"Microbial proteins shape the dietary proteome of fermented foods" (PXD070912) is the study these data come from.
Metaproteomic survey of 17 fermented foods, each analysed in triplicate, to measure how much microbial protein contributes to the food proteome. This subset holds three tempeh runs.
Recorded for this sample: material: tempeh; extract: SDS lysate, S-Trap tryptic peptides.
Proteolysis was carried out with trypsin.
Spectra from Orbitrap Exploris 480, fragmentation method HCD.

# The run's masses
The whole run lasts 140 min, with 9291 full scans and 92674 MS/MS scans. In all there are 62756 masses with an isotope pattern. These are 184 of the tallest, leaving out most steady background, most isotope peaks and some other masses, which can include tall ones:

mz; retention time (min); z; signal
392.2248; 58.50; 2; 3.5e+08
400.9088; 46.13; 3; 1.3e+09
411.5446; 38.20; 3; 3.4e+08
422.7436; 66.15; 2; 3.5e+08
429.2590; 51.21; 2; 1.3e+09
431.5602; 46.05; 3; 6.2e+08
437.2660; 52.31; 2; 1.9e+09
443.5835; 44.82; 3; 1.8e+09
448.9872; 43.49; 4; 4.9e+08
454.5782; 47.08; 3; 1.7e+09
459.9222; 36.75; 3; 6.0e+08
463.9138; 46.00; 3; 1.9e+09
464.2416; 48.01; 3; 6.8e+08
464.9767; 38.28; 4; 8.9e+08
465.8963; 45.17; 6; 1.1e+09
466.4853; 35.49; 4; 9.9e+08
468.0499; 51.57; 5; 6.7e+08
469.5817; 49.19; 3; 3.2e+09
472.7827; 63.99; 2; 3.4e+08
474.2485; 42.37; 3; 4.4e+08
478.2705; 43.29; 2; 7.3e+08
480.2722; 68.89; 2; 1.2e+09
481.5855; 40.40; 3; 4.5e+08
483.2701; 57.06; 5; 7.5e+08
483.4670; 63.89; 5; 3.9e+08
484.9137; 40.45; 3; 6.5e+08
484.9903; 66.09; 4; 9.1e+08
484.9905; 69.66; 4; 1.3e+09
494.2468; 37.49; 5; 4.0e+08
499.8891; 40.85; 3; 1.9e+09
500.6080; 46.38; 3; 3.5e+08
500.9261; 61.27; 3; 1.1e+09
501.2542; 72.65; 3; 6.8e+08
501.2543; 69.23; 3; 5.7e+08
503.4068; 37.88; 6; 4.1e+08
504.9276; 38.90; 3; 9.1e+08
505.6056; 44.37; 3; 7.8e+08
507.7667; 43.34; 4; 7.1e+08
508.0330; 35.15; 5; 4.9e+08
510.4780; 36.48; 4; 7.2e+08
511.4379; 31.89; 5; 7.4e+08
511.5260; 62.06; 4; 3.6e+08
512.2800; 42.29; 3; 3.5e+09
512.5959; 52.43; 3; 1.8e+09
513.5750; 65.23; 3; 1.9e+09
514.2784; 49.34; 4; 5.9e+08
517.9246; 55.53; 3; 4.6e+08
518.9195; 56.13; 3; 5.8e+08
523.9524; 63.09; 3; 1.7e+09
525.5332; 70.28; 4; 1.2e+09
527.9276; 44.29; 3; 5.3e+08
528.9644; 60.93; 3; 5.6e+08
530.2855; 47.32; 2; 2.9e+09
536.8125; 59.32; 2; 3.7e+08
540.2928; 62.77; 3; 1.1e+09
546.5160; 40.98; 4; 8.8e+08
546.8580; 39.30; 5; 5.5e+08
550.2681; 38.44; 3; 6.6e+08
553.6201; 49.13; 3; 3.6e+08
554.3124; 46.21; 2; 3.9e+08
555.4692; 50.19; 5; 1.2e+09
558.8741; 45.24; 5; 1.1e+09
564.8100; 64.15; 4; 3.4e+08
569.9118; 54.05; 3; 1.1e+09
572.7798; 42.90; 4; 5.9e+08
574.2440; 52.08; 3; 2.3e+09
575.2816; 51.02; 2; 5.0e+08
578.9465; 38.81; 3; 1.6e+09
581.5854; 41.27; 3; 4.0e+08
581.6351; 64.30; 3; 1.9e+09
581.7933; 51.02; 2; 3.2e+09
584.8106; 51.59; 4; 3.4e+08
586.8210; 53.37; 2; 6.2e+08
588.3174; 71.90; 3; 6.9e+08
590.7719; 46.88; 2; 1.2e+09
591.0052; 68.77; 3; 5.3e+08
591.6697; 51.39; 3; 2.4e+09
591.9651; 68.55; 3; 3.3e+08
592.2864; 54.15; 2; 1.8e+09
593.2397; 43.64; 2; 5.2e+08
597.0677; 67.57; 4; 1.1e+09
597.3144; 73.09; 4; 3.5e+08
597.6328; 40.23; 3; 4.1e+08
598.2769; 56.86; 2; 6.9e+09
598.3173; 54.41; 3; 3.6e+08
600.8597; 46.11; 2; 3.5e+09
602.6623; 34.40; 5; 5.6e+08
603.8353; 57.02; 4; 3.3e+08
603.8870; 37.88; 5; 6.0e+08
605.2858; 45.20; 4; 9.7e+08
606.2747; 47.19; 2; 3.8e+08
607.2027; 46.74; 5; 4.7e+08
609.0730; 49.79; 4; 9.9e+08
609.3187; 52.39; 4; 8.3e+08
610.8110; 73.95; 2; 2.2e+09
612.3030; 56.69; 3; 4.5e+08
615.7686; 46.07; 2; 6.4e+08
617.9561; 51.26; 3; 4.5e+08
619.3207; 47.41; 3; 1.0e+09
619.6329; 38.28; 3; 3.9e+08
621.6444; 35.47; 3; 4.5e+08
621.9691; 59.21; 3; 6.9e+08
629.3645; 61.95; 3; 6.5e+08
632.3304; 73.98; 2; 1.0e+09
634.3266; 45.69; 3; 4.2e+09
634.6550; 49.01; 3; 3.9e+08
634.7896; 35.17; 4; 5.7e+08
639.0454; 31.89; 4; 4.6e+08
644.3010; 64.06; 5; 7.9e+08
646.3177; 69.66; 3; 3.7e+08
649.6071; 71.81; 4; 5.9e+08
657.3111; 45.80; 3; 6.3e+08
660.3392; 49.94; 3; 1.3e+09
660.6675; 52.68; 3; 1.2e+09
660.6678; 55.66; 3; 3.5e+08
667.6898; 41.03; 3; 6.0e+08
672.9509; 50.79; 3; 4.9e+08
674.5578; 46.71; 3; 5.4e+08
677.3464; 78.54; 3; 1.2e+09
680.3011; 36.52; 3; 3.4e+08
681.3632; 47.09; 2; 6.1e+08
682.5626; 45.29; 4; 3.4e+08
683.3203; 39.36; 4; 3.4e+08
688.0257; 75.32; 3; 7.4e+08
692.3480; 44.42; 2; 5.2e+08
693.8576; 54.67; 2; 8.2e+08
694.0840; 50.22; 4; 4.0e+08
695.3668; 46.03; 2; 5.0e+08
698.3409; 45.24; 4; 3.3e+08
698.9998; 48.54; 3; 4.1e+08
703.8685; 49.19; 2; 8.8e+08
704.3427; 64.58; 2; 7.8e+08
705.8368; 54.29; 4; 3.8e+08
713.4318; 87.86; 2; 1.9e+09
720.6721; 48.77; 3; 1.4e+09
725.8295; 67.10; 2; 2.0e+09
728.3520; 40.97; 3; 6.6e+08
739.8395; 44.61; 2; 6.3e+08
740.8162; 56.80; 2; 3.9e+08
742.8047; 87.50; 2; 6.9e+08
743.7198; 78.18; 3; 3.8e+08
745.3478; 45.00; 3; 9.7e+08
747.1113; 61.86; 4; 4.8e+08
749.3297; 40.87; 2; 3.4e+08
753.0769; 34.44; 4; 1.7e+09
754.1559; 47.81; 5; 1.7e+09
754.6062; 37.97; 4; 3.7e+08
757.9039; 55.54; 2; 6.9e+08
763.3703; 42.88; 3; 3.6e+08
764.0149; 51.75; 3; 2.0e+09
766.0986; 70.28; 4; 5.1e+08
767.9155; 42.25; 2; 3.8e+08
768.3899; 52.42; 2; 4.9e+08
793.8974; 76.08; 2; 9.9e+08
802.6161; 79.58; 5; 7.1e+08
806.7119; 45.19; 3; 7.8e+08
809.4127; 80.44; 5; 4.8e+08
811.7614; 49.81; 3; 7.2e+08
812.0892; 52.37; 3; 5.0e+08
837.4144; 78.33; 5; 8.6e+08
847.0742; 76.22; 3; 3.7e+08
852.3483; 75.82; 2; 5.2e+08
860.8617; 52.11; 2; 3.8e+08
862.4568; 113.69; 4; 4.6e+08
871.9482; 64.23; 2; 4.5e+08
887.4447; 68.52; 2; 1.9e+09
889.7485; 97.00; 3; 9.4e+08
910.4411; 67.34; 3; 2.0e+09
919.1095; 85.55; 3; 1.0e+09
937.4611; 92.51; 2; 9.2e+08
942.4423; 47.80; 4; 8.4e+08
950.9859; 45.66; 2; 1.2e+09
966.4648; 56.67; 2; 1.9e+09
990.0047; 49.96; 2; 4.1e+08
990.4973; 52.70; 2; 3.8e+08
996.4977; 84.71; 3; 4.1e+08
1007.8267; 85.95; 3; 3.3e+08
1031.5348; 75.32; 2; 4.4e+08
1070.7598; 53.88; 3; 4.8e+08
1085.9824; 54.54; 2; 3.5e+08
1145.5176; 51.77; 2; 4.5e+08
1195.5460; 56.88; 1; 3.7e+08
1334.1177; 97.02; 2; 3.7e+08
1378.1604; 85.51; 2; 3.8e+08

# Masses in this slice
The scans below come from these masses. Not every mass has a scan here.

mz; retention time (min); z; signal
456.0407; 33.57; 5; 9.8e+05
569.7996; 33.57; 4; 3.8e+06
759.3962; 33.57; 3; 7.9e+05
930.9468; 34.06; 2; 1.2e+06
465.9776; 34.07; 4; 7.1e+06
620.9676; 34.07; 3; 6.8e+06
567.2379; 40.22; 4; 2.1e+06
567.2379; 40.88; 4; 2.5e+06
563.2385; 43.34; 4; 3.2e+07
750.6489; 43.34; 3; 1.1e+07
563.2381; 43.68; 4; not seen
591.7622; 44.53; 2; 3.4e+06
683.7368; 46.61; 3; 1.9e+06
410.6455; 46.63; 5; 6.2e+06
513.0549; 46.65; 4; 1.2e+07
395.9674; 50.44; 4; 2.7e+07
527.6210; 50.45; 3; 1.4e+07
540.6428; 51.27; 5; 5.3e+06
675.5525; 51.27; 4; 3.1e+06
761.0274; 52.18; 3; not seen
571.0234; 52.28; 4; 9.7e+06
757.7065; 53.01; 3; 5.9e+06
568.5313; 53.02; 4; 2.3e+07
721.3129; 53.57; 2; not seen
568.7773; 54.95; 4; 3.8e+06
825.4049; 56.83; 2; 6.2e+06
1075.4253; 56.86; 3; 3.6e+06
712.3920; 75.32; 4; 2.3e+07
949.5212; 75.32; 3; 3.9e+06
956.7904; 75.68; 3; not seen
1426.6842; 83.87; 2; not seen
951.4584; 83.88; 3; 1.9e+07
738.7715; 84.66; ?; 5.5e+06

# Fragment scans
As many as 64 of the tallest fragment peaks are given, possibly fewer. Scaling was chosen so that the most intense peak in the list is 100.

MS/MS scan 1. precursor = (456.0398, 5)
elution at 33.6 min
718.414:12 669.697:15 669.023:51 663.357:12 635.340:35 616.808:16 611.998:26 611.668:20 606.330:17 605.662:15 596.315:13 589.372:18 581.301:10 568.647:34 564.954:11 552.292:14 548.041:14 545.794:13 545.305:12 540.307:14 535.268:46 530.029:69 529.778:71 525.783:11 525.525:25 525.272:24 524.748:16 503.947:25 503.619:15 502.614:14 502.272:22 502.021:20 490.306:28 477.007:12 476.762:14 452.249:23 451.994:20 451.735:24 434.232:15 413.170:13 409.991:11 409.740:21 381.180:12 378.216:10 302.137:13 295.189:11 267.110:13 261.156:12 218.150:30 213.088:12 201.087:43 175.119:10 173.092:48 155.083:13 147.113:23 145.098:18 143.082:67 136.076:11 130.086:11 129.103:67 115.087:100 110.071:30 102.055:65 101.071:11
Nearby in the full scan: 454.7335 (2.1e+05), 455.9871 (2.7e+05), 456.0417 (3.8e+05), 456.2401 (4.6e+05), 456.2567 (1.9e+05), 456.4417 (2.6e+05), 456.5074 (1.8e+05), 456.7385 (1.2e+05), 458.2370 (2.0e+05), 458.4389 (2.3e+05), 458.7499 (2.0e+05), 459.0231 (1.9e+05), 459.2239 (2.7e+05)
Labelled peaks: 102.055 [immonium E], 115.087 [a2], 129.103 [y1-18], 130.086 [y1-17], 143.082 [b2], 147.113 [y1], 261.156 [y2], 295.189 [y5^2], 302.137 [internal-AET], 490.306 [y4], 545.794 [y10^2], 568.647 [y16^3], 589.372 [y5], 596.315 [y11^2], 611.668 [y17^3], 611.998 [y17^3 13C], 635.340 [y18^3], 669.023 [y19^3], 718.414 [y6]
Peptide call: AAETAEAAKNKTAETAEVTKNK (prob. 0.99)

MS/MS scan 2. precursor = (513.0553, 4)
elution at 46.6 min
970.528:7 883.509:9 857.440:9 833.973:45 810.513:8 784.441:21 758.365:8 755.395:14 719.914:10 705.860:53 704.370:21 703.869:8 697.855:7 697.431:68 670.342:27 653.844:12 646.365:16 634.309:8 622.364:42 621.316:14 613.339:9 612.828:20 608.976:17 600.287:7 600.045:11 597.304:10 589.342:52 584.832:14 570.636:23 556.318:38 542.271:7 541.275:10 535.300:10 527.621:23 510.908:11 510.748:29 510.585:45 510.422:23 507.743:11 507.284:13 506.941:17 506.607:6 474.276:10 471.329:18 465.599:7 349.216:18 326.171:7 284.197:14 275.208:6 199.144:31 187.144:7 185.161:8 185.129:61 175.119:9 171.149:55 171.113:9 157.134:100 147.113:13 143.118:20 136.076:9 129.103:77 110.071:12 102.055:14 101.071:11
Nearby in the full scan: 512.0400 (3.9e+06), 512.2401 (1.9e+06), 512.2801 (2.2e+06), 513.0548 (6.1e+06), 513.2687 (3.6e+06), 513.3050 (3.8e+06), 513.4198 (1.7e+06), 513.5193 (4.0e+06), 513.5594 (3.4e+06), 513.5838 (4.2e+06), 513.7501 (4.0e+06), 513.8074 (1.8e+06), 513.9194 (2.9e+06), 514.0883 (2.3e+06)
Labelled peaks: 102.055 [immonium E], 129.103 [y1-18], 147.113 [y1], 157.134 [a2], 185.129 [b2], 275.208 [y2], 284.197 [b3], 326.171 [internal-EPV], 349.216 [y6^2], 471.329 [y4], 556.318 [y14^3], 589.342 [y15^3], 622.364 [y16^3], 697.431 [y6], 719.914 [y12^2], 784.441 [y13^2], 810.513 [y7], 833.973 [y14^2], 883.509 [y15^2]
Peptide call: ALVVVEKENEKIPEPVKK (prob. 0.99)

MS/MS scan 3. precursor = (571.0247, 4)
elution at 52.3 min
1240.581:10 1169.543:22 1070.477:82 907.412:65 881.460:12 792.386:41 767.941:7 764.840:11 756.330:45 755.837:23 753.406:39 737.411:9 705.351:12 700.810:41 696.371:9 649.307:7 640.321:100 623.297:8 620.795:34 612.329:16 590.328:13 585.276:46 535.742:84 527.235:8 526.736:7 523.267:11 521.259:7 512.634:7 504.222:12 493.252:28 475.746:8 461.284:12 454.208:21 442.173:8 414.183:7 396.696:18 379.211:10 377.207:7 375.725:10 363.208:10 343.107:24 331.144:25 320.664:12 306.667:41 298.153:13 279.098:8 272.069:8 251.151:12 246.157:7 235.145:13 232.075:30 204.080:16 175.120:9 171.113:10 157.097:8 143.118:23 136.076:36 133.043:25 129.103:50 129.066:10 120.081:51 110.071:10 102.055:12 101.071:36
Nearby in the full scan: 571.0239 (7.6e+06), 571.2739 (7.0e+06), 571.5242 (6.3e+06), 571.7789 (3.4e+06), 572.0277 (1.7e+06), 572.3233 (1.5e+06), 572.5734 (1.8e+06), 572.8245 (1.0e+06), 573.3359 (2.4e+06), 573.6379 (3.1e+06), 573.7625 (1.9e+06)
Labelled peaks: 101.071 [immonium Q], 102.055 [immonium E], 110.071 [immonium H], 120.081 [immonium F], 133.043 [immonium C(cam)], 136.076 [immonium Y], 143.118 [internal-AV-28], 171.113 [internal-AV], 175.120 [y1], 204.080 [internal-C(cam)A-28], 232.075 [internal-C(cam)A], 246.157 [y2], 251.151 [b2], 279.098 [internal-YD], 320.664 [b5^2], 331.144 [internal-C(cam)AV], 377.207 [b6^2], 379.211 [b3], 396.696 [y7^2], 454.208 [y8^2], 461.284 [y4], 493.252 [b4], 526.736 [y9-18^2], 527.235 [internal-HQNF], 535.742 [y9^2], 585.276 [y10^2], 590.328 [y5], 612.329 [a5], 620.795 [y11^2], 623.297 [b5-17], 640.321 [b5], 700.810 [y12^2], 705.351 [y6], 753.406 [b6], 755.837 [y13-18^2], 756.330 [y13-17^2], 764.840 [y13^2], 792.386 [y7], 881.460 [b7], 907.412 [y8], 1070.477 [y9], 1169.543 [y10], 1240.581 [y11]
Peptide call: LHQNFIQC(cam)AVYDSDESKAR (prob. 0.99)

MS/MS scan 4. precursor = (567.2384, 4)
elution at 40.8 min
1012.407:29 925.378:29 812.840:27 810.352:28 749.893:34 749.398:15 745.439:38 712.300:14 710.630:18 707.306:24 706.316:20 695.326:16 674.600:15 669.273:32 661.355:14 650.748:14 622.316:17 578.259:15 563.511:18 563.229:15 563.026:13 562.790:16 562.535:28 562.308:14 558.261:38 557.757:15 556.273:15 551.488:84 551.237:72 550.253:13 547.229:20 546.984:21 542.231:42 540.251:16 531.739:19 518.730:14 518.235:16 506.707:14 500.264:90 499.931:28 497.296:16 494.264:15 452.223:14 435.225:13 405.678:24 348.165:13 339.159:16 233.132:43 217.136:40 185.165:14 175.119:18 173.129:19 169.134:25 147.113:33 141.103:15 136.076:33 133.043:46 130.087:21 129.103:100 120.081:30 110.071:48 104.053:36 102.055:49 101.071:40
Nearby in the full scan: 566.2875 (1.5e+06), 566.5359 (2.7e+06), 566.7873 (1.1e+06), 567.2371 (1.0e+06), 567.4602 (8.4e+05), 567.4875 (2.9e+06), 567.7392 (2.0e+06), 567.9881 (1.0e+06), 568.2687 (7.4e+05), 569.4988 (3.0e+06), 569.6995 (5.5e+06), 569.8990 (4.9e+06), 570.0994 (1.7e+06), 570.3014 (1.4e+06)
Labelled peaks: 101.071 [immonium Q], 102.055 [immonium E], 104.053 [immonium M], 110.071 [immonium H], 129.103 [y1-18], 130.087 [y1-17], 133.043 [immonium C(cam)], 147.113 [y1], 233.132 [a2], 339.159 [y5-18^2], 348.165 [y5^2], 405.678 [y6^2], 506.707 [y8^2], 542.231 [y13^3], 551.237 [precursor-64^4], 551.488 [precursor-64^4 13C], 578.259 [b5-64], 650.748 [y10^2], 669.273 [y16^3], 695.326 [y5], 810.352 [y6], 812.840 [y13^2], 925.378 [y7], 1012.407 [y8]
Peptide call: M(ox)IDEHPNLC(cam)QSDDEC(cam)MKK (prob. 0.98)

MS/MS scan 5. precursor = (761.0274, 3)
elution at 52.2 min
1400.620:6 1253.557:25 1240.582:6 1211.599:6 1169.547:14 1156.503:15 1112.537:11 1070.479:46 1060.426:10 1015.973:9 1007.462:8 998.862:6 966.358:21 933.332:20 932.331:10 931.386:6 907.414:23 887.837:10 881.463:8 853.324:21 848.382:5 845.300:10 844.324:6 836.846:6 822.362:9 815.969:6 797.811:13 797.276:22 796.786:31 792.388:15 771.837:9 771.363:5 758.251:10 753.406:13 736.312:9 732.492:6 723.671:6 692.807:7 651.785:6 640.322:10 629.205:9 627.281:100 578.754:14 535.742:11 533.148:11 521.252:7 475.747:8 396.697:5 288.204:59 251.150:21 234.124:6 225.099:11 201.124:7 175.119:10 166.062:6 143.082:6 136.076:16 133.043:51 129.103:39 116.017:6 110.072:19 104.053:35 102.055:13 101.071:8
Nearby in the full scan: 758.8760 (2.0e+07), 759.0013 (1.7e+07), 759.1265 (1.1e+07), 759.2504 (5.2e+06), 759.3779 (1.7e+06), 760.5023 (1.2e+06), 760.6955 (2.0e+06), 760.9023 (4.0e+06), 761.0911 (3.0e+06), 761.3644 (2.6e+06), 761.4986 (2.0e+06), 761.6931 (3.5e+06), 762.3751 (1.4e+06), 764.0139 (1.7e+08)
Same neutral mass as scan 3, at another charge and at about the same time. The peaks in common include scan 3's y1, y7, y7^2, y8, y9, y9^2, y10 and y11.
Labelled peaks: 101.071 [immonium Q], 102.055 [immonium E], 110.072 [immonium H], 133.043 [immonium C(cam)], 136.076 [immonium Y], 175.119 [y1], 251.150 [b2], 396.697 [y7^2], 521.252 [b8^2], 535.742 [y9^2], 640.322 [b5], 753.406 [b6], 792.388 [y7], 881.463 [b7], 907.414 [y8], 1007.462 [y17-17^2], 1015.973 [y17^2], 1070.479 [y9], 1112.537 [b9], 1169.547 [y10], 1211.599 [b10], 1240.582 [y11], 1400.620 [y12]
Peptide call: LHQNFIQC(cam)AVYDSDESKAR (prob. 0.99)

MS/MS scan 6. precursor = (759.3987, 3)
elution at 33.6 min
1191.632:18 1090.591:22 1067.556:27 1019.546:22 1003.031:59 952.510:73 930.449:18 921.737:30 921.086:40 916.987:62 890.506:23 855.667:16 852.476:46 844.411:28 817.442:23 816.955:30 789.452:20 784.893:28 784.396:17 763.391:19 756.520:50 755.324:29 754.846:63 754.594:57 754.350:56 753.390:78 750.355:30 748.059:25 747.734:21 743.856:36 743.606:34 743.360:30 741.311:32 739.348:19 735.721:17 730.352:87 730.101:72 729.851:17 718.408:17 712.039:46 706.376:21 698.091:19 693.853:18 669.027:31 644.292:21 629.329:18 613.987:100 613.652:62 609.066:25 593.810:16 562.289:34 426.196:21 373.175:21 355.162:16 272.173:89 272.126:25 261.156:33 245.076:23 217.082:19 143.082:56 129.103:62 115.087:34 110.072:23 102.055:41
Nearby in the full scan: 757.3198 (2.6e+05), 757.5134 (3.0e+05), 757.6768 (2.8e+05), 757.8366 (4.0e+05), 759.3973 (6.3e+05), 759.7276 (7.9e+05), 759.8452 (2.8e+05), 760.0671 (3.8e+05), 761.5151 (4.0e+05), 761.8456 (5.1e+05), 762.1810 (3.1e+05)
The same neutral mass as scan 1, at another charge and at about the same time. Recurring here: scan 1's b2, y2, y6 and y19^3.
Labelled peaks: 102.055 [immonium E], 115.087 [a2], 129.103 [y1-18], 143.082 [b2], 261.156 [y2], 272.126 [b3], 355.162 [b4-18], 373.175 [b4], 426.196 [b5-18], 593.810 [b12^2], 629.329 [b13^2], 644.292 [b7], 669.027 [y19^3], 693.853 [b14^2], 712.039 [y20^3], 718.408 [y6], 735.721 [y21^3], 753.390 [precursor-18^3], 789.452 [y7], 816.955 [y15^2], 844.411 [b17^2], 852.476 [y16^2], 890.506 [y8], 916.987 [y17^2], 952.510 [y18^2], 1003.031 [y19^2], 1019.546 [y9], 1067.556 [y20^2], 1090.591 [y10], 1191.632 [y11]
Peptide call: AAETAEAAKNKTAETAEVTKNK (prob. 0.99)

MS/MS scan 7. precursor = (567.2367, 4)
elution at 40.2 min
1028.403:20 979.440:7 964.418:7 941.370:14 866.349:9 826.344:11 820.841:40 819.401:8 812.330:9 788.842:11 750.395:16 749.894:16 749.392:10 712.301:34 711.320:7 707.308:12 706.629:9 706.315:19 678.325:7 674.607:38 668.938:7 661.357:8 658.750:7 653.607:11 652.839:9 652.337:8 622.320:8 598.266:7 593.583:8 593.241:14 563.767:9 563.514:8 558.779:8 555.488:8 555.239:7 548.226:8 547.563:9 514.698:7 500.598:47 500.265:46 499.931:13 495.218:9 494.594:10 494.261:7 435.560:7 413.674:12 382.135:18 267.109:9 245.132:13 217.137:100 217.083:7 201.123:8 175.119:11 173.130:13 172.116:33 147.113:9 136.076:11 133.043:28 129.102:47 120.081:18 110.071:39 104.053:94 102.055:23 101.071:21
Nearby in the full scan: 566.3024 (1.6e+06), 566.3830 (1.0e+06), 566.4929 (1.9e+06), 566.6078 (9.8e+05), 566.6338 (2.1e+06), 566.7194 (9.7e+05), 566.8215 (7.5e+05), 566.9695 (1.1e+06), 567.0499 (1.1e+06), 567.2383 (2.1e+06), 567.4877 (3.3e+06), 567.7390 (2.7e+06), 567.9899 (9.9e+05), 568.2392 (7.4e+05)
Labelled peaks: 101.071 [immonium Q], 102.055 [immonium E], 104.053 [immonium M], 110.071 [immonium H], 129.102 [y1-18], 133.043 [immonium C(cam)], 147.113 [y1], 217.137 [a2], 245.132 [b2], 267.109 [internal-EH], 382.135 [internal-DEH], 413.674 [y6^2], 495.218 [internal-IDEH], 547.563 [y13^3], 658.750 [y10^2], 674.607 [y16^3], 711.320 [y5], 712.301 [y17^3], 788.842 [y13-64^2], 812.330 [y13-17^2], 820.841 [y13^2], 826.344 [y6], 941.370 [y7], 1028.403 [y8]
Peptide call: MIDEHPNLC(cam)QSDDEC(cam)M(ox)KK (prob. 0.99)

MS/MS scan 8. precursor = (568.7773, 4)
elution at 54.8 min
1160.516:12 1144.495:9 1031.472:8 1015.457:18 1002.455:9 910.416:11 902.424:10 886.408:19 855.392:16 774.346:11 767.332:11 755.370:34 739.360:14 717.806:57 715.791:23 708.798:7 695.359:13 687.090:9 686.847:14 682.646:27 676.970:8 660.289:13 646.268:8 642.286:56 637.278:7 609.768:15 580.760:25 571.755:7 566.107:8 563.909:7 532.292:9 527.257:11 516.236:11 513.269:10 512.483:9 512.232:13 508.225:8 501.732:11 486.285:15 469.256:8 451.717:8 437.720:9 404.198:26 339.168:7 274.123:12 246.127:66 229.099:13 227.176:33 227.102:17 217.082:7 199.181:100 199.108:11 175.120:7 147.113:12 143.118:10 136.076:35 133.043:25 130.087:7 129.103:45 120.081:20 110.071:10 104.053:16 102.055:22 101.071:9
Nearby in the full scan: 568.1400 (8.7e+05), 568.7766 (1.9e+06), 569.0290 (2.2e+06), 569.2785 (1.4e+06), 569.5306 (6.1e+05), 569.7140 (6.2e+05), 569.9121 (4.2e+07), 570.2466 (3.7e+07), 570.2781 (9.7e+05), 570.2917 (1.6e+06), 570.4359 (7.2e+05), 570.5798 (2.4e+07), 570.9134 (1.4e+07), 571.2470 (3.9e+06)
Labelled peaks: 102.055 [immonium E], 104.053 [immonium M], 110.071 [immonium H], 129.103 [y1-18], 130.087 [y1-17], 136.076 [immonium Y], 147.113 [y1], 199.181 [a2], 227.176 [b2], 508.225 [y8^2], 512.232 [y17^4], 512.483 [y17^4 13C], 513.269 [internal-PEKGT], 527.257 [y4], 642.286 [y5], 682.646 [y17^3], 755.370 [y6], 767.332 [y12^2], 886.408 [y7], 910.416 [y15^2], 1015.457 [y8], 1144.495 [y9]
Peptide call: LLPEKGTPEYEEMIN(deam)NHEK (prob. 0.95)

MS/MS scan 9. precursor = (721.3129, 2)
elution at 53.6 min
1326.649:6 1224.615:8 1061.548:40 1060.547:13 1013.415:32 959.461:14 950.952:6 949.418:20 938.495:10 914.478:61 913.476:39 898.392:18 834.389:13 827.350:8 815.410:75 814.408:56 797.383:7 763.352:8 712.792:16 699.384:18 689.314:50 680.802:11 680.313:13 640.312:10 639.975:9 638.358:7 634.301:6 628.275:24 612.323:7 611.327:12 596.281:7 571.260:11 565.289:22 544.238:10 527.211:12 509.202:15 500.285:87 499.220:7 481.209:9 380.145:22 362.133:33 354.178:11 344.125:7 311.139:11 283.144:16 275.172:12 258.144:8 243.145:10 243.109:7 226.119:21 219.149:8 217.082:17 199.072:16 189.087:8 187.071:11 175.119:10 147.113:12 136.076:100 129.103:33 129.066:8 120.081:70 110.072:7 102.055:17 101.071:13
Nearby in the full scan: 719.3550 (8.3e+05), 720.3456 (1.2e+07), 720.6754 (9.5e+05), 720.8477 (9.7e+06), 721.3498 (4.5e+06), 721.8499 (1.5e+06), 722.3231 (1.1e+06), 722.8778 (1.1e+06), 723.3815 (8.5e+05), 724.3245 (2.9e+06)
Labelled peaks: 102.055 [immonium E], 120.081 [immonium F], 175.119 [y1], 187.071 [b2], 527.211 [b5-17], 544.238 [b5], 565.289 [y4], 571.260 [y9^2], 596.281 [y10-64^2], 628.275 [y10^2], 680.313 [y5], 689.314 [precursor-64^2], 712.792 [precursor-17^2], 763.352 [y6-64], 827.350 [y6], 834.389 [y7-64], 898.392 [y7], 949.418 [y8-64], 1013.415 [y8]
Peptide call: GENKDAM(ox)DGWFR (prob. 0.99)

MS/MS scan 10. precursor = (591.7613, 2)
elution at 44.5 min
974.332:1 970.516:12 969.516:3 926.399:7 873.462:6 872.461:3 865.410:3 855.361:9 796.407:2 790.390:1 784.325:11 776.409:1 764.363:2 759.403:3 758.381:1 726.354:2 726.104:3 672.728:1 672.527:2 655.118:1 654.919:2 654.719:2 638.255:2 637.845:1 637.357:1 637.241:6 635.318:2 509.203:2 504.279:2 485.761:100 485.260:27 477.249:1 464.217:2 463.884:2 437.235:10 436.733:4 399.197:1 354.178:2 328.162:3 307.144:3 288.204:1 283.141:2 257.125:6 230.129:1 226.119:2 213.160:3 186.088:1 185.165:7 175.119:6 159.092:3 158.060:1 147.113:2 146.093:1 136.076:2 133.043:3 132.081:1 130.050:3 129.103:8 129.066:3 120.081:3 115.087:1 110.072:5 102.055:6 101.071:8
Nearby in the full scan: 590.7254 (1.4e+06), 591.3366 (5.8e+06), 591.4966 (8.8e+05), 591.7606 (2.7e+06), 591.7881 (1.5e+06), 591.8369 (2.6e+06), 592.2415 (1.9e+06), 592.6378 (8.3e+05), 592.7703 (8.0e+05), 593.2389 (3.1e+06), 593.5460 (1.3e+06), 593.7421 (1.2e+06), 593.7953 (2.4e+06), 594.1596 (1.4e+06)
Labelled peaks: 101.071 [a2], 120.081 [immonium F], 129.066 [b2], 133.043 [immonium C(cam)], 175.119 [y1], 257.125 [b3], 328.162 [b4], 399.197 [b5], 784.325 [y6], 855.361 [y7], 926.399 [y8]
Peptide call: AGQAAFGNMC(cam)R (prob. 0.99)

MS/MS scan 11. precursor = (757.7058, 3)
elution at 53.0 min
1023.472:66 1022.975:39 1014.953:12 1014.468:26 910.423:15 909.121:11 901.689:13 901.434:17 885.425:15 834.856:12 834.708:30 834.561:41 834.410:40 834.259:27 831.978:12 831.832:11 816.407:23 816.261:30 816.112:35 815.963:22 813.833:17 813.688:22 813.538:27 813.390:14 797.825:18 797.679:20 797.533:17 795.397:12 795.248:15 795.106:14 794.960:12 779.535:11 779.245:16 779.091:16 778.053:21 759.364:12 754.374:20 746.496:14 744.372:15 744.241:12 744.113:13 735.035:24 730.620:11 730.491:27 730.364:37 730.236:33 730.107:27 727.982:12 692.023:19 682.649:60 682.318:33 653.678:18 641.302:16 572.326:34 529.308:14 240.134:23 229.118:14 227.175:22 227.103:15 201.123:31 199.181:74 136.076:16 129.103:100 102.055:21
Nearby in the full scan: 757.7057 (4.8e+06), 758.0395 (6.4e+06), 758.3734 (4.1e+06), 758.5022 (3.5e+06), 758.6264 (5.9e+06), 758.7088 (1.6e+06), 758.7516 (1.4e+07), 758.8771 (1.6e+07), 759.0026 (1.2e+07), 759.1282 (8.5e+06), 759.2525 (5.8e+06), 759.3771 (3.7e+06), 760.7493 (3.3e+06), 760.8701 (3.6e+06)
Relative to scan 8, this peptide measures about 0.98 Da lighter. Shared peaks include that scan's b2. Shifted by that mass, divided by the ion's charge: that scan's y5 to 641.302, y7 to 885.425, y8 to 1014.468, y17^3 to 682.318.
Labelled peaks: 102.055 [immonium E], 129.103 [y1-18], 136.076 [immonium Y], 199.181 [a2], 227.175 [b2], 641.302 [y5], 682.318 [y17^3], 682.649 [y17^3 13C], 759.364 [b13^2], 885.425 [y7], 1014.468 [y8], 1022.975 [y17^2], 1023.472 [y17^2 13C]
Peptide call: LLPEKGTPEYEEMINNHEK (prob. 0.90)

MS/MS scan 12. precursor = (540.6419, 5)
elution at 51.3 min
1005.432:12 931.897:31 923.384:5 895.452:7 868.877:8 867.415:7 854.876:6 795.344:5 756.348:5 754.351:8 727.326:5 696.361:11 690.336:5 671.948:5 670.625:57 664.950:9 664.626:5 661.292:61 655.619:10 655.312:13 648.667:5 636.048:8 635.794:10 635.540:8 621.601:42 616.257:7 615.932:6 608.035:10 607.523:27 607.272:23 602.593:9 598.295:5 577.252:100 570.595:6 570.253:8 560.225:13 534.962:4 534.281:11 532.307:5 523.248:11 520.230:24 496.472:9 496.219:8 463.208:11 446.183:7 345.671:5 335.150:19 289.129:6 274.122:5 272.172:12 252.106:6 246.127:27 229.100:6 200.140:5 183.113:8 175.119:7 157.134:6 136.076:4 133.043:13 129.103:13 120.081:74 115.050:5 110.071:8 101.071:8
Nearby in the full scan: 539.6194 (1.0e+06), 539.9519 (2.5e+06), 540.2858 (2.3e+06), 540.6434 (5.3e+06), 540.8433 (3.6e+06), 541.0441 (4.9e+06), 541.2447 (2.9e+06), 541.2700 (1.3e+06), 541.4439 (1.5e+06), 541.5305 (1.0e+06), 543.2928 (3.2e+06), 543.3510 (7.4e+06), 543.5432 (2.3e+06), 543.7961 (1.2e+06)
Labelled peaks: 101.071 [immonium Q], 110.071 [immonium H], 115.050 [internal-GG], 120.081 [immonium F], 133.043 [a1], 175.119 [y1], 246.127 [a2], 252.106 [y4-17^2], 274.122 [b2], 289.129 [y5^2], 335.150 [y2], 345.671 [y6^2], 446.183 [y3-17], 463.208 [y3], 520.230 [y4], 560.225 [y5-17], 577.252 [y5], 602.593 [b14^3], 621.601 [b15^3], 670.625 [b16^3], 690.336 [y6], 727.326 [b18^3], 756.348 [y13^2], 923.384 [b15-17^2], 931.897 [b15^2], 1005.432 [b16^2]
Peptide call: C(cam)LFDRQC(cam)AHVC(cam)RSDGFIGGQC(cam)R (prob. 0.90)

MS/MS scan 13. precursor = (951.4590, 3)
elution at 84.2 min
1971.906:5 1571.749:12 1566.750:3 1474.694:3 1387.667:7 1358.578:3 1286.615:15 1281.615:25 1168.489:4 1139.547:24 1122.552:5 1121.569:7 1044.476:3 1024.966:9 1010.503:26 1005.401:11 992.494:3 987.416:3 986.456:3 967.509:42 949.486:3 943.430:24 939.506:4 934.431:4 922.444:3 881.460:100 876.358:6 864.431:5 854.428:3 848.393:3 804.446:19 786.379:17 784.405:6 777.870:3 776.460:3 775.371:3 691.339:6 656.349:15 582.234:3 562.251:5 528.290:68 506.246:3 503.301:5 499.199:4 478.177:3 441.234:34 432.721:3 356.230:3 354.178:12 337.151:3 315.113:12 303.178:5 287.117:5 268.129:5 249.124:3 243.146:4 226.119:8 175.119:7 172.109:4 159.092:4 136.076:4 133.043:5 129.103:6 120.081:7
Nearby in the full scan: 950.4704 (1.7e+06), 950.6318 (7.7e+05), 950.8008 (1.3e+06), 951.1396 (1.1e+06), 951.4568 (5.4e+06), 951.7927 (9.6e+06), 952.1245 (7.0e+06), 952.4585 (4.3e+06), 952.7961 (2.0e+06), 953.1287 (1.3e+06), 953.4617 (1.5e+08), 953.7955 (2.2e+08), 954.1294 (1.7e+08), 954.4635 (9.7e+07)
Labelled peaks: 120.081 [immonium F], 133.043 [immonium C(cam)], 136.076 [immonium Y], 175.119 [y1], 226.119 [b3-17], 243.146 [b3], 249.124 [internal-TF], 303.178 [y2], 315.113 [internal-PGC(cam)], 354.178 [internal-PQQ], 356.230 [b4], 432.721 [y7-17^2], 441.234 [y7^2], 478.177 [internal-YPGC(cam)], 499.199 [internal-PGC(cam)PS], 503.301 [b5], 528.290 [y4], 562.251 [internal-PSTFE], 656.349 [y5], 775.371 [b15-17^2], 777.870 [y13-17^2], 784.405 [y6], 786.379 [y13^2], 804.446 [b8], 864.431 [y7-17], 881.460 [y7], 934.431 [y16-18^2], 943.430 [y16^2], 967.509 [b9], 986.456 [b18^2], 992.494 [y8-18], 1010.503 [y8], 1024.966 [y17^2], 1139.547 [y9], 1281.615 [b12], 1286.615 [y10], 1387.667 [y11], 1474.694 [y12], 1566.750 [b15], 1571.749 [y13], 1971.906 [b18]
Peptide call: GKGIFGMIYPGC(cam)PSTFEEPQQPQQR (prob. 0.99)

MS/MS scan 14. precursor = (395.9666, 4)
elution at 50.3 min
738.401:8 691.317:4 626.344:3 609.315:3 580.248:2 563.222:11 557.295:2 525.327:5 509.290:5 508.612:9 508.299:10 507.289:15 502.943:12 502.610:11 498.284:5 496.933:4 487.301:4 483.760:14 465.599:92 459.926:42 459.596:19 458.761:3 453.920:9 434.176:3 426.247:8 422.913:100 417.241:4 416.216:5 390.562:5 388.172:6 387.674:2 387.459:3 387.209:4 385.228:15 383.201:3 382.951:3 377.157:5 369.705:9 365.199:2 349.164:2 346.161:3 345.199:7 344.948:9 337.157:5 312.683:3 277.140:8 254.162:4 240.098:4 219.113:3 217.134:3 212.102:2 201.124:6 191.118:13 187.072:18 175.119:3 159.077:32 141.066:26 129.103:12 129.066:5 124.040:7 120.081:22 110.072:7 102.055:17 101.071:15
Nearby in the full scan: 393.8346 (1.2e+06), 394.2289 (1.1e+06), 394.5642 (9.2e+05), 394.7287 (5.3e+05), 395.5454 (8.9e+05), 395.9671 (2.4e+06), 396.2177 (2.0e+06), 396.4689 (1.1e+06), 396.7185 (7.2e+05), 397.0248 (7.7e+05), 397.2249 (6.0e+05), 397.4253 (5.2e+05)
Labelled peaks: 101.071 [immonium Q], 102.055 [immonium E], 120.081 [immonium F], 159.077 [a2], 175.119 [y1], 187.072 [b2], 254.162 [y2-18], 385.228 [y6^2], 390.562 [y9^3], 422.913 [y10^3], 458.761 [y7^2], 465.599 [y11^3], 498.284 [internal-PRPF], 507.289 [y8^2], 508.299 [y4-17], 508.612 [y12^3], 525.327 [y4]
Peptide call: GEQPRPFPFPRPR (prob. 0.99)

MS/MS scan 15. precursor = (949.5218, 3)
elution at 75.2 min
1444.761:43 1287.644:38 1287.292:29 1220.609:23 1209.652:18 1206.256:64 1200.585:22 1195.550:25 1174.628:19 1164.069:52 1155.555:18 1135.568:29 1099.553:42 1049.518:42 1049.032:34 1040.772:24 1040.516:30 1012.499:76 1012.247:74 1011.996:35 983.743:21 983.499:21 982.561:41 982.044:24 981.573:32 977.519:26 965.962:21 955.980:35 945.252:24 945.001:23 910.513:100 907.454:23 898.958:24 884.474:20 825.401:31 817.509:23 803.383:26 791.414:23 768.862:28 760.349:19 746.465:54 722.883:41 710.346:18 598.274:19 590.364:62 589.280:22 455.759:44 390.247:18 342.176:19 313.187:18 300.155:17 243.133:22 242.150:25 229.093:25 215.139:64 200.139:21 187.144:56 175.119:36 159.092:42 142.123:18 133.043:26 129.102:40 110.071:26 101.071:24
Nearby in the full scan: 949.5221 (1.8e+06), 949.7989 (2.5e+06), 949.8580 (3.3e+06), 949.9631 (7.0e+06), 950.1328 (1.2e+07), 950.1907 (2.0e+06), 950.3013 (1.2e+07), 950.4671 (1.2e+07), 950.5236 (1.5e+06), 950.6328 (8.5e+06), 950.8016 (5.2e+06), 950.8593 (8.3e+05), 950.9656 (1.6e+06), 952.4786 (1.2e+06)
Labelled peaks: 101.071 [immonium Q], 159.092 [immonium W], 175.119 [y1], 242.150 [b3], 313.187 [b4], 455.759 [y8^2], 884.474 [b9], 910.513 [y8], 982.044 [y18^2], 1174.628 [y22^2], 1209.652 [y11]
Peptide call: AAVAWEAGKPLSIETIEVAPPQKGEVR (prob. 0.90)

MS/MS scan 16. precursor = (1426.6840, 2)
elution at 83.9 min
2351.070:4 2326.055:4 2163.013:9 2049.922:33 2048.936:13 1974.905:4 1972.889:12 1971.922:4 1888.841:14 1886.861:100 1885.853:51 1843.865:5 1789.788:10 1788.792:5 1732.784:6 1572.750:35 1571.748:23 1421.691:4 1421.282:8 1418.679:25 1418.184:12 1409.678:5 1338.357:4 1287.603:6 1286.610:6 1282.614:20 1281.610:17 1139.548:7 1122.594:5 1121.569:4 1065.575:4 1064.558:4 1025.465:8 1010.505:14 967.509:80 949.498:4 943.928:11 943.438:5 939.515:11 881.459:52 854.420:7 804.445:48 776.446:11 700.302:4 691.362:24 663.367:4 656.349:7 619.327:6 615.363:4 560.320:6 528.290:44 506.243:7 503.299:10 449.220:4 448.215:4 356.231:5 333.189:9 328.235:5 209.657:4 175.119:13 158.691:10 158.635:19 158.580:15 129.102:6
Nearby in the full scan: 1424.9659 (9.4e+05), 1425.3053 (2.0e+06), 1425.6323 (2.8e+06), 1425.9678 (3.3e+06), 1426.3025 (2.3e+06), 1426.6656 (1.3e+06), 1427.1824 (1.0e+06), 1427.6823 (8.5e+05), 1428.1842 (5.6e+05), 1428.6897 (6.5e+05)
The same neutral mass as scan 13, in a different charge state and at about the same time. The peaks in common include that scan's y4, y5, y7, y8, y9, y10, y13 and y16^2.
Labelled peaks: 175.119 [y1], 328.235 [a4], 356.231 [b4], 449.220 [internal-IFGM], 503.299 [b5], 528.290 [y4], 560.320 [b6], 656.349 [y5], 663.367 [a7], 691.362 [b7], 776.446 [a8], 804.445 [b8], 881.459 [y7], 939.515 [a9], 943.438 [y16^2], 949.498 [b9-18], 967.509 [b9], 1010.505 [y8], 1064.558 [b10], 1139.548 [y9], 1281.610 [b12], 1282.614 [b12 13C], 1286.610 [y10], 1287.603 [y10 13C], 1571.748 [y13], 1572.750 [y13 13C], 1788.792 [y15], 1789.788 [y15 13C], 1885.853 [y16], 1886.861 [y16 13C], 2048.936 [y17]
Peptide call: GKGIFGMIYPGC(cam)PSTFEEPQQPQQR (prob. 0.99)

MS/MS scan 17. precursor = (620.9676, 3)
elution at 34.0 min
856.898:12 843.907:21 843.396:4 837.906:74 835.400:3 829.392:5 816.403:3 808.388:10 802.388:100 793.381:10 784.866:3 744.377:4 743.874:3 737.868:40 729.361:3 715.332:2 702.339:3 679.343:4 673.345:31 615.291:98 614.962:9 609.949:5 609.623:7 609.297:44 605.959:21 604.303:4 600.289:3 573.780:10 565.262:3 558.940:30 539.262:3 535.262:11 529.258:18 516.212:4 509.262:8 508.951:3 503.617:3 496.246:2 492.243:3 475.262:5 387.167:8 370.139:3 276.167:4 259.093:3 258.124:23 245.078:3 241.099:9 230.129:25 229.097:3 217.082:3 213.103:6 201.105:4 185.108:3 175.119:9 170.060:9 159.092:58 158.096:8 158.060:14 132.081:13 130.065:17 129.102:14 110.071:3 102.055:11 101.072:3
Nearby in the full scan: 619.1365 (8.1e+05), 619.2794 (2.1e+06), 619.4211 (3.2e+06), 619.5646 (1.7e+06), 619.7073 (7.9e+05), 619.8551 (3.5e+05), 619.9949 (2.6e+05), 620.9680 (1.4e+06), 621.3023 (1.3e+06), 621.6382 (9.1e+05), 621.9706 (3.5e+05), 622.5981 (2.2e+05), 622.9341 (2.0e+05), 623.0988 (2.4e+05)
Labelled peaks: 101.072 [immonium Q], 102.055 [immonium E], 159.092 [immonium W], 175.119 [y1], 230.129 [a2], 258.124 [b2], 259.093 [internal-EE], 276.167 [y2], 387.167 [b3], 475.262 [y4], 509.262 [y8^2], 516.212 [b4], 535.262 [y13^3], 558.940 [y14^3], 565.262 [b9^2], 573.780 [y9^2], 600.289 [y10-18^2], 604.303 [y5], 609.297 [y10^2], 614.962 [precursor-18^3], 615.291 [precursor-17^3], 673.345 [y11^2], 729.361 [y12-17^2], 737.868 [y12^2], 802.388 [y13^2], 829.392 [y14-17^2], 837.906 [y14^2], 843.396 [y7-18]
Peptide call: WAEEKAEREQEQATR (prob. 0.99)

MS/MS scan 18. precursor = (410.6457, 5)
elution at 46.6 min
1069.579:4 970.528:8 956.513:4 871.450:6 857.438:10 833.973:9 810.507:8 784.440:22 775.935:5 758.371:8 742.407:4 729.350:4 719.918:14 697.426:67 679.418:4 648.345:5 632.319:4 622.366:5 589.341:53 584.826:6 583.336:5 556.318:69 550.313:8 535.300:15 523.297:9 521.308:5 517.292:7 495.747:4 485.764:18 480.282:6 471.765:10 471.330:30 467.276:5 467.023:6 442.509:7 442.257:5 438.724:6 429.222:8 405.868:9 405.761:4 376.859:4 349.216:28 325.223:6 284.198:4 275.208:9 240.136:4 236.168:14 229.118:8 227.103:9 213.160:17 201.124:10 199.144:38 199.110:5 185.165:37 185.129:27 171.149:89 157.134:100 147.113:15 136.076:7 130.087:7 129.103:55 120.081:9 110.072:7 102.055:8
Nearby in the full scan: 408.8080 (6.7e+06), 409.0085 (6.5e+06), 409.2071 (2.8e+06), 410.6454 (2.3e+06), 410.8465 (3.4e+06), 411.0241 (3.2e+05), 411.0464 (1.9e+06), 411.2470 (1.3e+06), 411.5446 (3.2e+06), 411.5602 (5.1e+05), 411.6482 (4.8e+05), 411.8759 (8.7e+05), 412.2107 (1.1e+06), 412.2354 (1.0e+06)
The same neutral mass as scan 2, at another charge and at about the same time. Shared peaks include scan 2's y6^2, y7, y12^2, y13^2, y14^2, y14^3, y15^3 and y16^3.
Labelled peaks: 102.055 [immonium E], 129.103 [y1-18], 130.087 [y1-17], 147.113 [y1], 157.134 [a2], 171.149 [internal-VV-28], 185.129 [b2], 185.165 [internal-LV-28], 199.110 [internal-PE-28], 199.144 [internal-VV], 201.124 [internal-VE-28], 213.160 [internal-LV], 227.103 [internal-PE], 229.118 [internal-VE], 236.168 [y4^2], 275.208 [y2], 284.198 [b3], 325.223 [internal-PVK], 349.216 [y6^2], 405.761 [y7^2], 471.330 [y4], 480.282 [y12^3], 523.297 [y13^3], 556.318 [y14^3], 589.341 [y15^3], 622.366 [y16^3], 679.418 [y6-18], 697.426 [y6], 719.918 [y12^2], 784.440 [y13^2], 810.507 [y7], 833.973 [y14^2]
Peptide call: ALVVVEKENEKIPEPVKK (prob. 0.99)

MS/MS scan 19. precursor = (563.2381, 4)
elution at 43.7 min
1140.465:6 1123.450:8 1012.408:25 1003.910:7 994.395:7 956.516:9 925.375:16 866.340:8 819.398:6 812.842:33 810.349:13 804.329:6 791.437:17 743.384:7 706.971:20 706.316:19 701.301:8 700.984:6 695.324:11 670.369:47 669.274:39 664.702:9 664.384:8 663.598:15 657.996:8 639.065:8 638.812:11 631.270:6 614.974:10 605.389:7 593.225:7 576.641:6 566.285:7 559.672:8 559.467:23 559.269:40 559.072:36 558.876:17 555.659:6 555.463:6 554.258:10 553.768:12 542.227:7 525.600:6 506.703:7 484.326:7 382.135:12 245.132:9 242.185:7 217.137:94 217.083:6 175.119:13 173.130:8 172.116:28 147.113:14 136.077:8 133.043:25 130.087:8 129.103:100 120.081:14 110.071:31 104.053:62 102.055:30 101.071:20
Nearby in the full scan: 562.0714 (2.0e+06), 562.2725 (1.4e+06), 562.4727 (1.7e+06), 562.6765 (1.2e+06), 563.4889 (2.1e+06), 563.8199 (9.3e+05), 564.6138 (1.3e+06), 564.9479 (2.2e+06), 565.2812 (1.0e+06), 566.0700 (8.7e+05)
Against scan 7, the neutral mass is about 15.99 Da lighter. Recurring here: scan 7's b2 and y1. Moved by the same mass, divided by the ion's charge: scan 7's y5 to 695.324, y6 to 810.349, y7 to 925.375, y8 to 1012.408, y13^2 to 812.842.
Labelled peaks: 101.071 [immonium Q], 102.055 [immonium E], 104.053 [immonium M], 110.071 [immonium H], 129.103 [y1-18], 130.087 [y1-17], 133.043 [immonium C(cam)], 147.113 [y1], 217.137 [a2], 245.132 [b2], 382.135 [internal-DEH], 506.703 [y8^2], 542.227 [y13^3], 566.285 [y4], 669.274 [y16^3], 695.324 [y5], 706.971 [y17^3], 804.329 [y13-17^2], 810.349 [y6], 812.842 [y13^2], 925.375 [y7], 994.395 [y8-18], 1012.408 [y8], 1123.450 [y9-17], 1140.465 [y9]
Peptide call: MIDEHPNLC(cam)QSDDEC(cam)MKK (prob. 0.99)

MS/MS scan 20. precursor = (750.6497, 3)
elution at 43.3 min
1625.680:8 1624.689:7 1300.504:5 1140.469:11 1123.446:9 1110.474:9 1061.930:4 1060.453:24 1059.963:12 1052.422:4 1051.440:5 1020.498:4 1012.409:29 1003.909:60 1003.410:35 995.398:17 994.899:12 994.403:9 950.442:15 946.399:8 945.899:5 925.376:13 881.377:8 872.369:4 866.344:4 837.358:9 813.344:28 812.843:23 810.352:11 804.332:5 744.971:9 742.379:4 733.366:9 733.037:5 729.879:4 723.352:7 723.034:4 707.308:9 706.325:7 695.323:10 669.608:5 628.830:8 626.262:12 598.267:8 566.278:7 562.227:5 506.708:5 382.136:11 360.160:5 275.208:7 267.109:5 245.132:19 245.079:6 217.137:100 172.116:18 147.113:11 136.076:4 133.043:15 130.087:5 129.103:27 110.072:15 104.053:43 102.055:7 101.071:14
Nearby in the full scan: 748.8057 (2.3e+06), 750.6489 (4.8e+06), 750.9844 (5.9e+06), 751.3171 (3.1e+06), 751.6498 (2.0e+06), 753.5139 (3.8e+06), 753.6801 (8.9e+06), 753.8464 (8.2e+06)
The same neutral mass as scan 19, at another charge and at about the same time. Recurring here: scan 19's y4, y5, y6, y7, y8, y8^2, y9 and y13^2.
Labelled peaks: 101.071 [immonium Q], 102.055 [immonium E], 104.053 [immonium M], 110.072 [immonium H], 129.103 [y1-18], 130.087 [y1-17], 133.043 [immonium C(cam)], 147.113 [y1], 217.137 [a2], 245.079 [internal-DE], 245.132 [b2], 267.109 [internal-EH], 275.208 [y2], 360.160 [b3], 382.136 [internal-DEH], 506.708 [y8^2], 562.227 [y9-17^2], 566.278 [y4], 598.267 [a5], 626.262 [b5], 695.323 [y5], 744.971 [precursor-17^3], 804.332 [y13-17^2], 810.352 [y6], 812.843 [y13^2], 813.344 [y13^2 13C], 837.358 [b7], 872.369 [y14-18^2], 881.377 [y14^2], 925.376 [y7], 945.899 [y15^2], 946.399 [y15^2 13C], 950.442 [b8], 994.403 [y8-18], 994.899 [y16-17^2], 995.398 [y16-17^2 13C], 1003.410 [y16^2], 1003.909 [y16^2 13C], 1012.409 [y8], 1051.440 [y17-17^2], 1052.422 [b17^2], 1110.474 [b9], 1123.446 [y9-17], 1140.469 [y9], 1300.504 [y10], 1624.689 [y13], 1625.680 [y13 13C]
Peptide call: MIDEHPNLC(cam)QSDDEC(cam)MKK (prob. 0.99)

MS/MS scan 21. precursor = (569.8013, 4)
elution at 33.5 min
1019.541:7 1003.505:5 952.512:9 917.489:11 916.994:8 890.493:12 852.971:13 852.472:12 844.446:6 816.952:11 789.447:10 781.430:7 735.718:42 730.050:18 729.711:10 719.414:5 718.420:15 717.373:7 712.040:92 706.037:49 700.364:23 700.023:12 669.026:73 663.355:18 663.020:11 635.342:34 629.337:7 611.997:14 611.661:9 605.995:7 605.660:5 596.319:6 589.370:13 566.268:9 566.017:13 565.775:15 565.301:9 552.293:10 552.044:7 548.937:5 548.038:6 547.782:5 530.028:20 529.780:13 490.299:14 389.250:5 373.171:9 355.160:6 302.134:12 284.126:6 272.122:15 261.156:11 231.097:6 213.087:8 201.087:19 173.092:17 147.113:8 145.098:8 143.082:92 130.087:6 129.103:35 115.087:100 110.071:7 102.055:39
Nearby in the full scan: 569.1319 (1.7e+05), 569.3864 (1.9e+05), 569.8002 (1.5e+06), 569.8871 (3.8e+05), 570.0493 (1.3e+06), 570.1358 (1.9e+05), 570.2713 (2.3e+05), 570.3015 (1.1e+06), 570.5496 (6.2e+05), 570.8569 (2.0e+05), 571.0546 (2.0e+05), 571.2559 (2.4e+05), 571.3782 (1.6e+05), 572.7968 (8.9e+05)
Same neutral mass as scan 6, at another charge and at about the same time. Shared peaks include scan 6's y9, y15^2, y16^2, y17^2, y18^2, y19^3, y20^3 and y21^3.
Labelled peaks: 102.055 [immonium E], 115.087 [a2], 129.103 [y1-18], 130.087 [y1-17], 143.082 [b2], 145.098 [internal-TA-28], 147.113 [y1], 173.092 [internal-TA], 201.087 [internal-AE], 213.087 [internal-ET-18], 231.097 [internal-ET], 261.156 [y2], 272.122 [b3], 284.126 [internal-AET-18], 302.134 [internal-AET], 355.160 [b4-18], 373.171 [b4], 389.250 [y3], 490.299 [y4], 552.044 [y21^4], 552.293 [y21^4 13C], 565.301 [precursor-18^4], 589.370 [y5], 596.319 [y11^2], 611.661 [y17^3], 611.997 [y17^3 13C], 635.342 [y18^3], 669.026 [y19^3], 712.040 [y20^3], 718.420 [y6], 735.718 [y21^3], 781.430 [y14^2], 789.447 [y7], 816.952 [y15^2], 852.472 [y16^2], 852.971 [y16^2 13C], 890.493 [y8], 916.994 [y17^2], 917.489 [y17^2 13C], 952.512 [y18^2], 1019.541 [y9]
Peptide call: AAETAEAAKNKTAETAEVTKNK (prob. 0.99)

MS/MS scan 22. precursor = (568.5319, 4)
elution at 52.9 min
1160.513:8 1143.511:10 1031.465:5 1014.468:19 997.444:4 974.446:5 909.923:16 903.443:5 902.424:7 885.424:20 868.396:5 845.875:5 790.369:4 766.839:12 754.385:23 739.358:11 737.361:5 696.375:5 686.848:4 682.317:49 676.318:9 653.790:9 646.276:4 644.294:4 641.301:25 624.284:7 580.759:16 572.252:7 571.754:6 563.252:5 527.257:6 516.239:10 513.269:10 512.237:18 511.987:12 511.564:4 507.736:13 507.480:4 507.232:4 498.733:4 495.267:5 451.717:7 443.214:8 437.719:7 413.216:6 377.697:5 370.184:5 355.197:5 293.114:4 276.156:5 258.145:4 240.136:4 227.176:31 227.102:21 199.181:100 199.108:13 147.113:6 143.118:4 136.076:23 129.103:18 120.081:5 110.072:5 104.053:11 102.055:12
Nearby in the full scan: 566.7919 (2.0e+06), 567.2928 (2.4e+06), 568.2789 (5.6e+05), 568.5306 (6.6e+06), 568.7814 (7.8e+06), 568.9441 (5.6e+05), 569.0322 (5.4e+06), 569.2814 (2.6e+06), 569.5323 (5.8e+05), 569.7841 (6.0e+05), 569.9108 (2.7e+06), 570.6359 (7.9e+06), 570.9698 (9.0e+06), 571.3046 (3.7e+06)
The same neutral mass as scan 11, in a different charge state and at about the same time. The peaks in common include scan 11's b2, y5, y7, y8 and y17^3.
Labelled peaks: 102.055 [immonium E], 104.053 [immonium M], 110.072 [immonium H], 129.103 [y1-18], 136.076 [immonium Y], 147.113 [y1], 199.108 [internal-TP], 199.181 [a2], 227.102 [internal-PE], 227.176 [b2], 258.145 [y2-18], 276.156 [y2], 293.114 [internal-EY], 355.197 [internal-PEK], 377.697 [y6^2], 413.216 [y3], 443.214 [y7^2], 498.733 [y8-18^2], 507.736 [y8^2], 511.564 [y12^3], 511.987 [y17^4], 512.237 [y17^4 13C], 513.269 [internal-PEKGT], 527.257 [y4], 563.252 [y9-18^2], 641.301 [y5], 653.790 [y10^2], 682.317 [y17^3], 737.361 [y6-17], 754.385 [y6], 766.839 [y12^2], 845.875 [y14^2], 868.396 [y7-17], 885.424 [y7], 909.923 [y15^2], 974.446 [y16^2], 997.444 [y8-17], 1014.468 [y8], 1143.511 [y9]
Peptide call: LLPEKGTPEYEEMINNHEK (prob. 0.99)

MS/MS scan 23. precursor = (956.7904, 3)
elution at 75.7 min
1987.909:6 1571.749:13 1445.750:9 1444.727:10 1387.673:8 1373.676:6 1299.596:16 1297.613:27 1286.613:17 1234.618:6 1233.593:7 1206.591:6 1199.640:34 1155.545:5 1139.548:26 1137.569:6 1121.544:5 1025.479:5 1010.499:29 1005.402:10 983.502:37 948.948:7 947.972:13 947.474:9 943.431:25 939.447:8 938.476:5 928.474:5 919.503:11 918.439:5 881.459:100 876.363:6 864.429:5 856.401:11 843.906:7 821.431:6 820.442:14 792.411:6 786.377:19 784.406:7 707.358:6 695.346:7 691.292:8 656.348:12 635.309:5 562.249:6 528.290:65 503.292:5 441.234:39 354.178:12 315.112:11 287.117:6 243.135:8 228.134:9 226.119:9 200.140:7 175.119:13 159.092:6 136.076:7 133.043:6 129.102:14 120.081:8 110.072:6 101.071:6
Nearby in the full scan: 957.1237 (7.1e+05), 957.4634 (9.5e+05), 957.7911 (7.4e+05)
Relative to scan 13, this peptide measures about 15.99 Da heavier. Recurring here: that scan's y7^2, y8, y9, y10, y11, y13, y13^2 and y16^2. Moved by the same mass: scan 13's b8 to 820.442, b9 to 983.502, b12 to 1297.613, b18 to 1987.909.
Labelled peaks: 101.071 [immonium Q], 120.081 [immonium F], 133.043 [immonium C(cam)], 136.076 [immonium Y], 175.119 [y1], 226.119 [b3-17], 315.112 [internal-PGC(cam)], 354.178 [b7^2], 441.234 [y7^2], 503.292 [b5], 528.290 [y4], 562.249 [internal-PSTFE], 656.348 [y5], 691.292 [internal-PSTFEE], 707.358 [b7], 784.406 [y6], 786.377 [y13^2], 820.442 [b8], 856.401 [b16-18^2], 864.429 [y7-17], 881.459 [y7], 919.503 [b9-64], 943.431 [y16^2], 983.502 [b9], 1010.499 [y8], 1121.544 [y9-18], 1137.569 [b11], 1139.548 [y9], 1286.613 [y10], 1297.613 [b12], 1387.673 [y11], 1571.749 [y13], 1987.909 [b18]
Peptide call: GKGIFGM(ox)IYPGC(cam)PSTFEEPQQPQQR (prob. 0.99)

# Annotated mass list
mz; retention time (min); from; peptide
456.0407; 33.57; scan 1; AAETAEAAKNKTAETAEVTKNK
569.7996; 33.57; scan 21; AAETAEAAKNKTAETAEVTKNK
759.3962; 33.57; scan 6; AAETAEAAKNKTAETAEVTKNK
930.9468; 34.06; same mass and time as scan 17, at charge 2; WAEEKAEREQEQATR
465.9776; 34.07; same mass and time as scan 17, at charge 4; WAEEKAEREQEQATR
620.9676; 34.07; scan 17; WAEEKAEREQEQATR
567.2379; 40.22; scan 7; MIDEHPNLC(cam)QSDDEC(cam)M(ox)KK
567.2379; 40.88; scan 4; M(ox)IDEHPNLC(cam)QSDDEC(cam)MKK
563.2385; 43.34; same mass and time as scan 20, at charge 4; MIDEHPNLC(cam)QSDDEC(cam)MKK
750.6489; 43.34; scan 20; MIDEHPNLC(cam)QSDDEC(cam)MKK
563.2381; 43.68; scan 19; MIDEHPNLC(cam)QSDDEC(cam)MKK
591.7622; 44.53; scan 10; AGQAAFGNMC(cam)R
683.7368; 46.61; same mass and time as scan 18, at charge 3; ALVVVEKENEKIPEPVKK
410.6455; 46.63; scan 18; ALVVVEKENEKIPEPVKK
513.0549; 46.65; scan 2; ALVVVEKENEKIPEPVKK
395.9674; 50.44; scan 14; GEQPRPFPFPRPR
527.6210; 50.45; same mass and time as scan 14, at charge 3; GEQPRPFPFPRPR
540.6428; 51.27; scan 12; C(cam)LFDRQC(cam)AHVC(cam)RSDGFIGGQC(cam)R
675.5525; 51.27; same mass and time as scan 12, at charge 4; C(cam)LFDRQC(cam)AHVC(cam)RSDGFIGGQC(cam)R
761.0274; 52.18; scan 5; LHQNFIQC(cam)AVYDSDESKAR
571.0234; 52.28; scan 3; LHQNFIQC(cam)AVYDSDESKAR
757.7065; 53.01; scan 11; LLPEKGTPEYEEMINNHEK
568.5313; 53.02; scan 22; LLPEKGTPEYEEMINNHEK
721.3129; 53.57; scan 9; GENKDAM(ox)DGWFR
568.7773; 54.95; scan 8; LLPEKGTPEYEEMIN(deam)NHEK
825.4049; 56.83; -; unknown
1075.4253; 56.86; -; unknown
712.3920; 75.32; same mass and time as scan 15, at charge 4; AAVAWEAGKPLSIETIEVAPPQKGEVR
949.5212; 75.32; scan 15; AAVAWEAGKPLSIETIEVAPPQKGEVR
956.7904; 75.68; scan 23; GKGIFGM(ox)IYPGC(cam)PSTFEEPQQPQQR
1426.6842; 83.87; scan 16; GKGIFGMIYPGC(cam)PSTFEEPQQPQQR
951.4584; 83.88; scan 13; GKGIFGMIYPGC(cam)PSTFEEPQQPQQR
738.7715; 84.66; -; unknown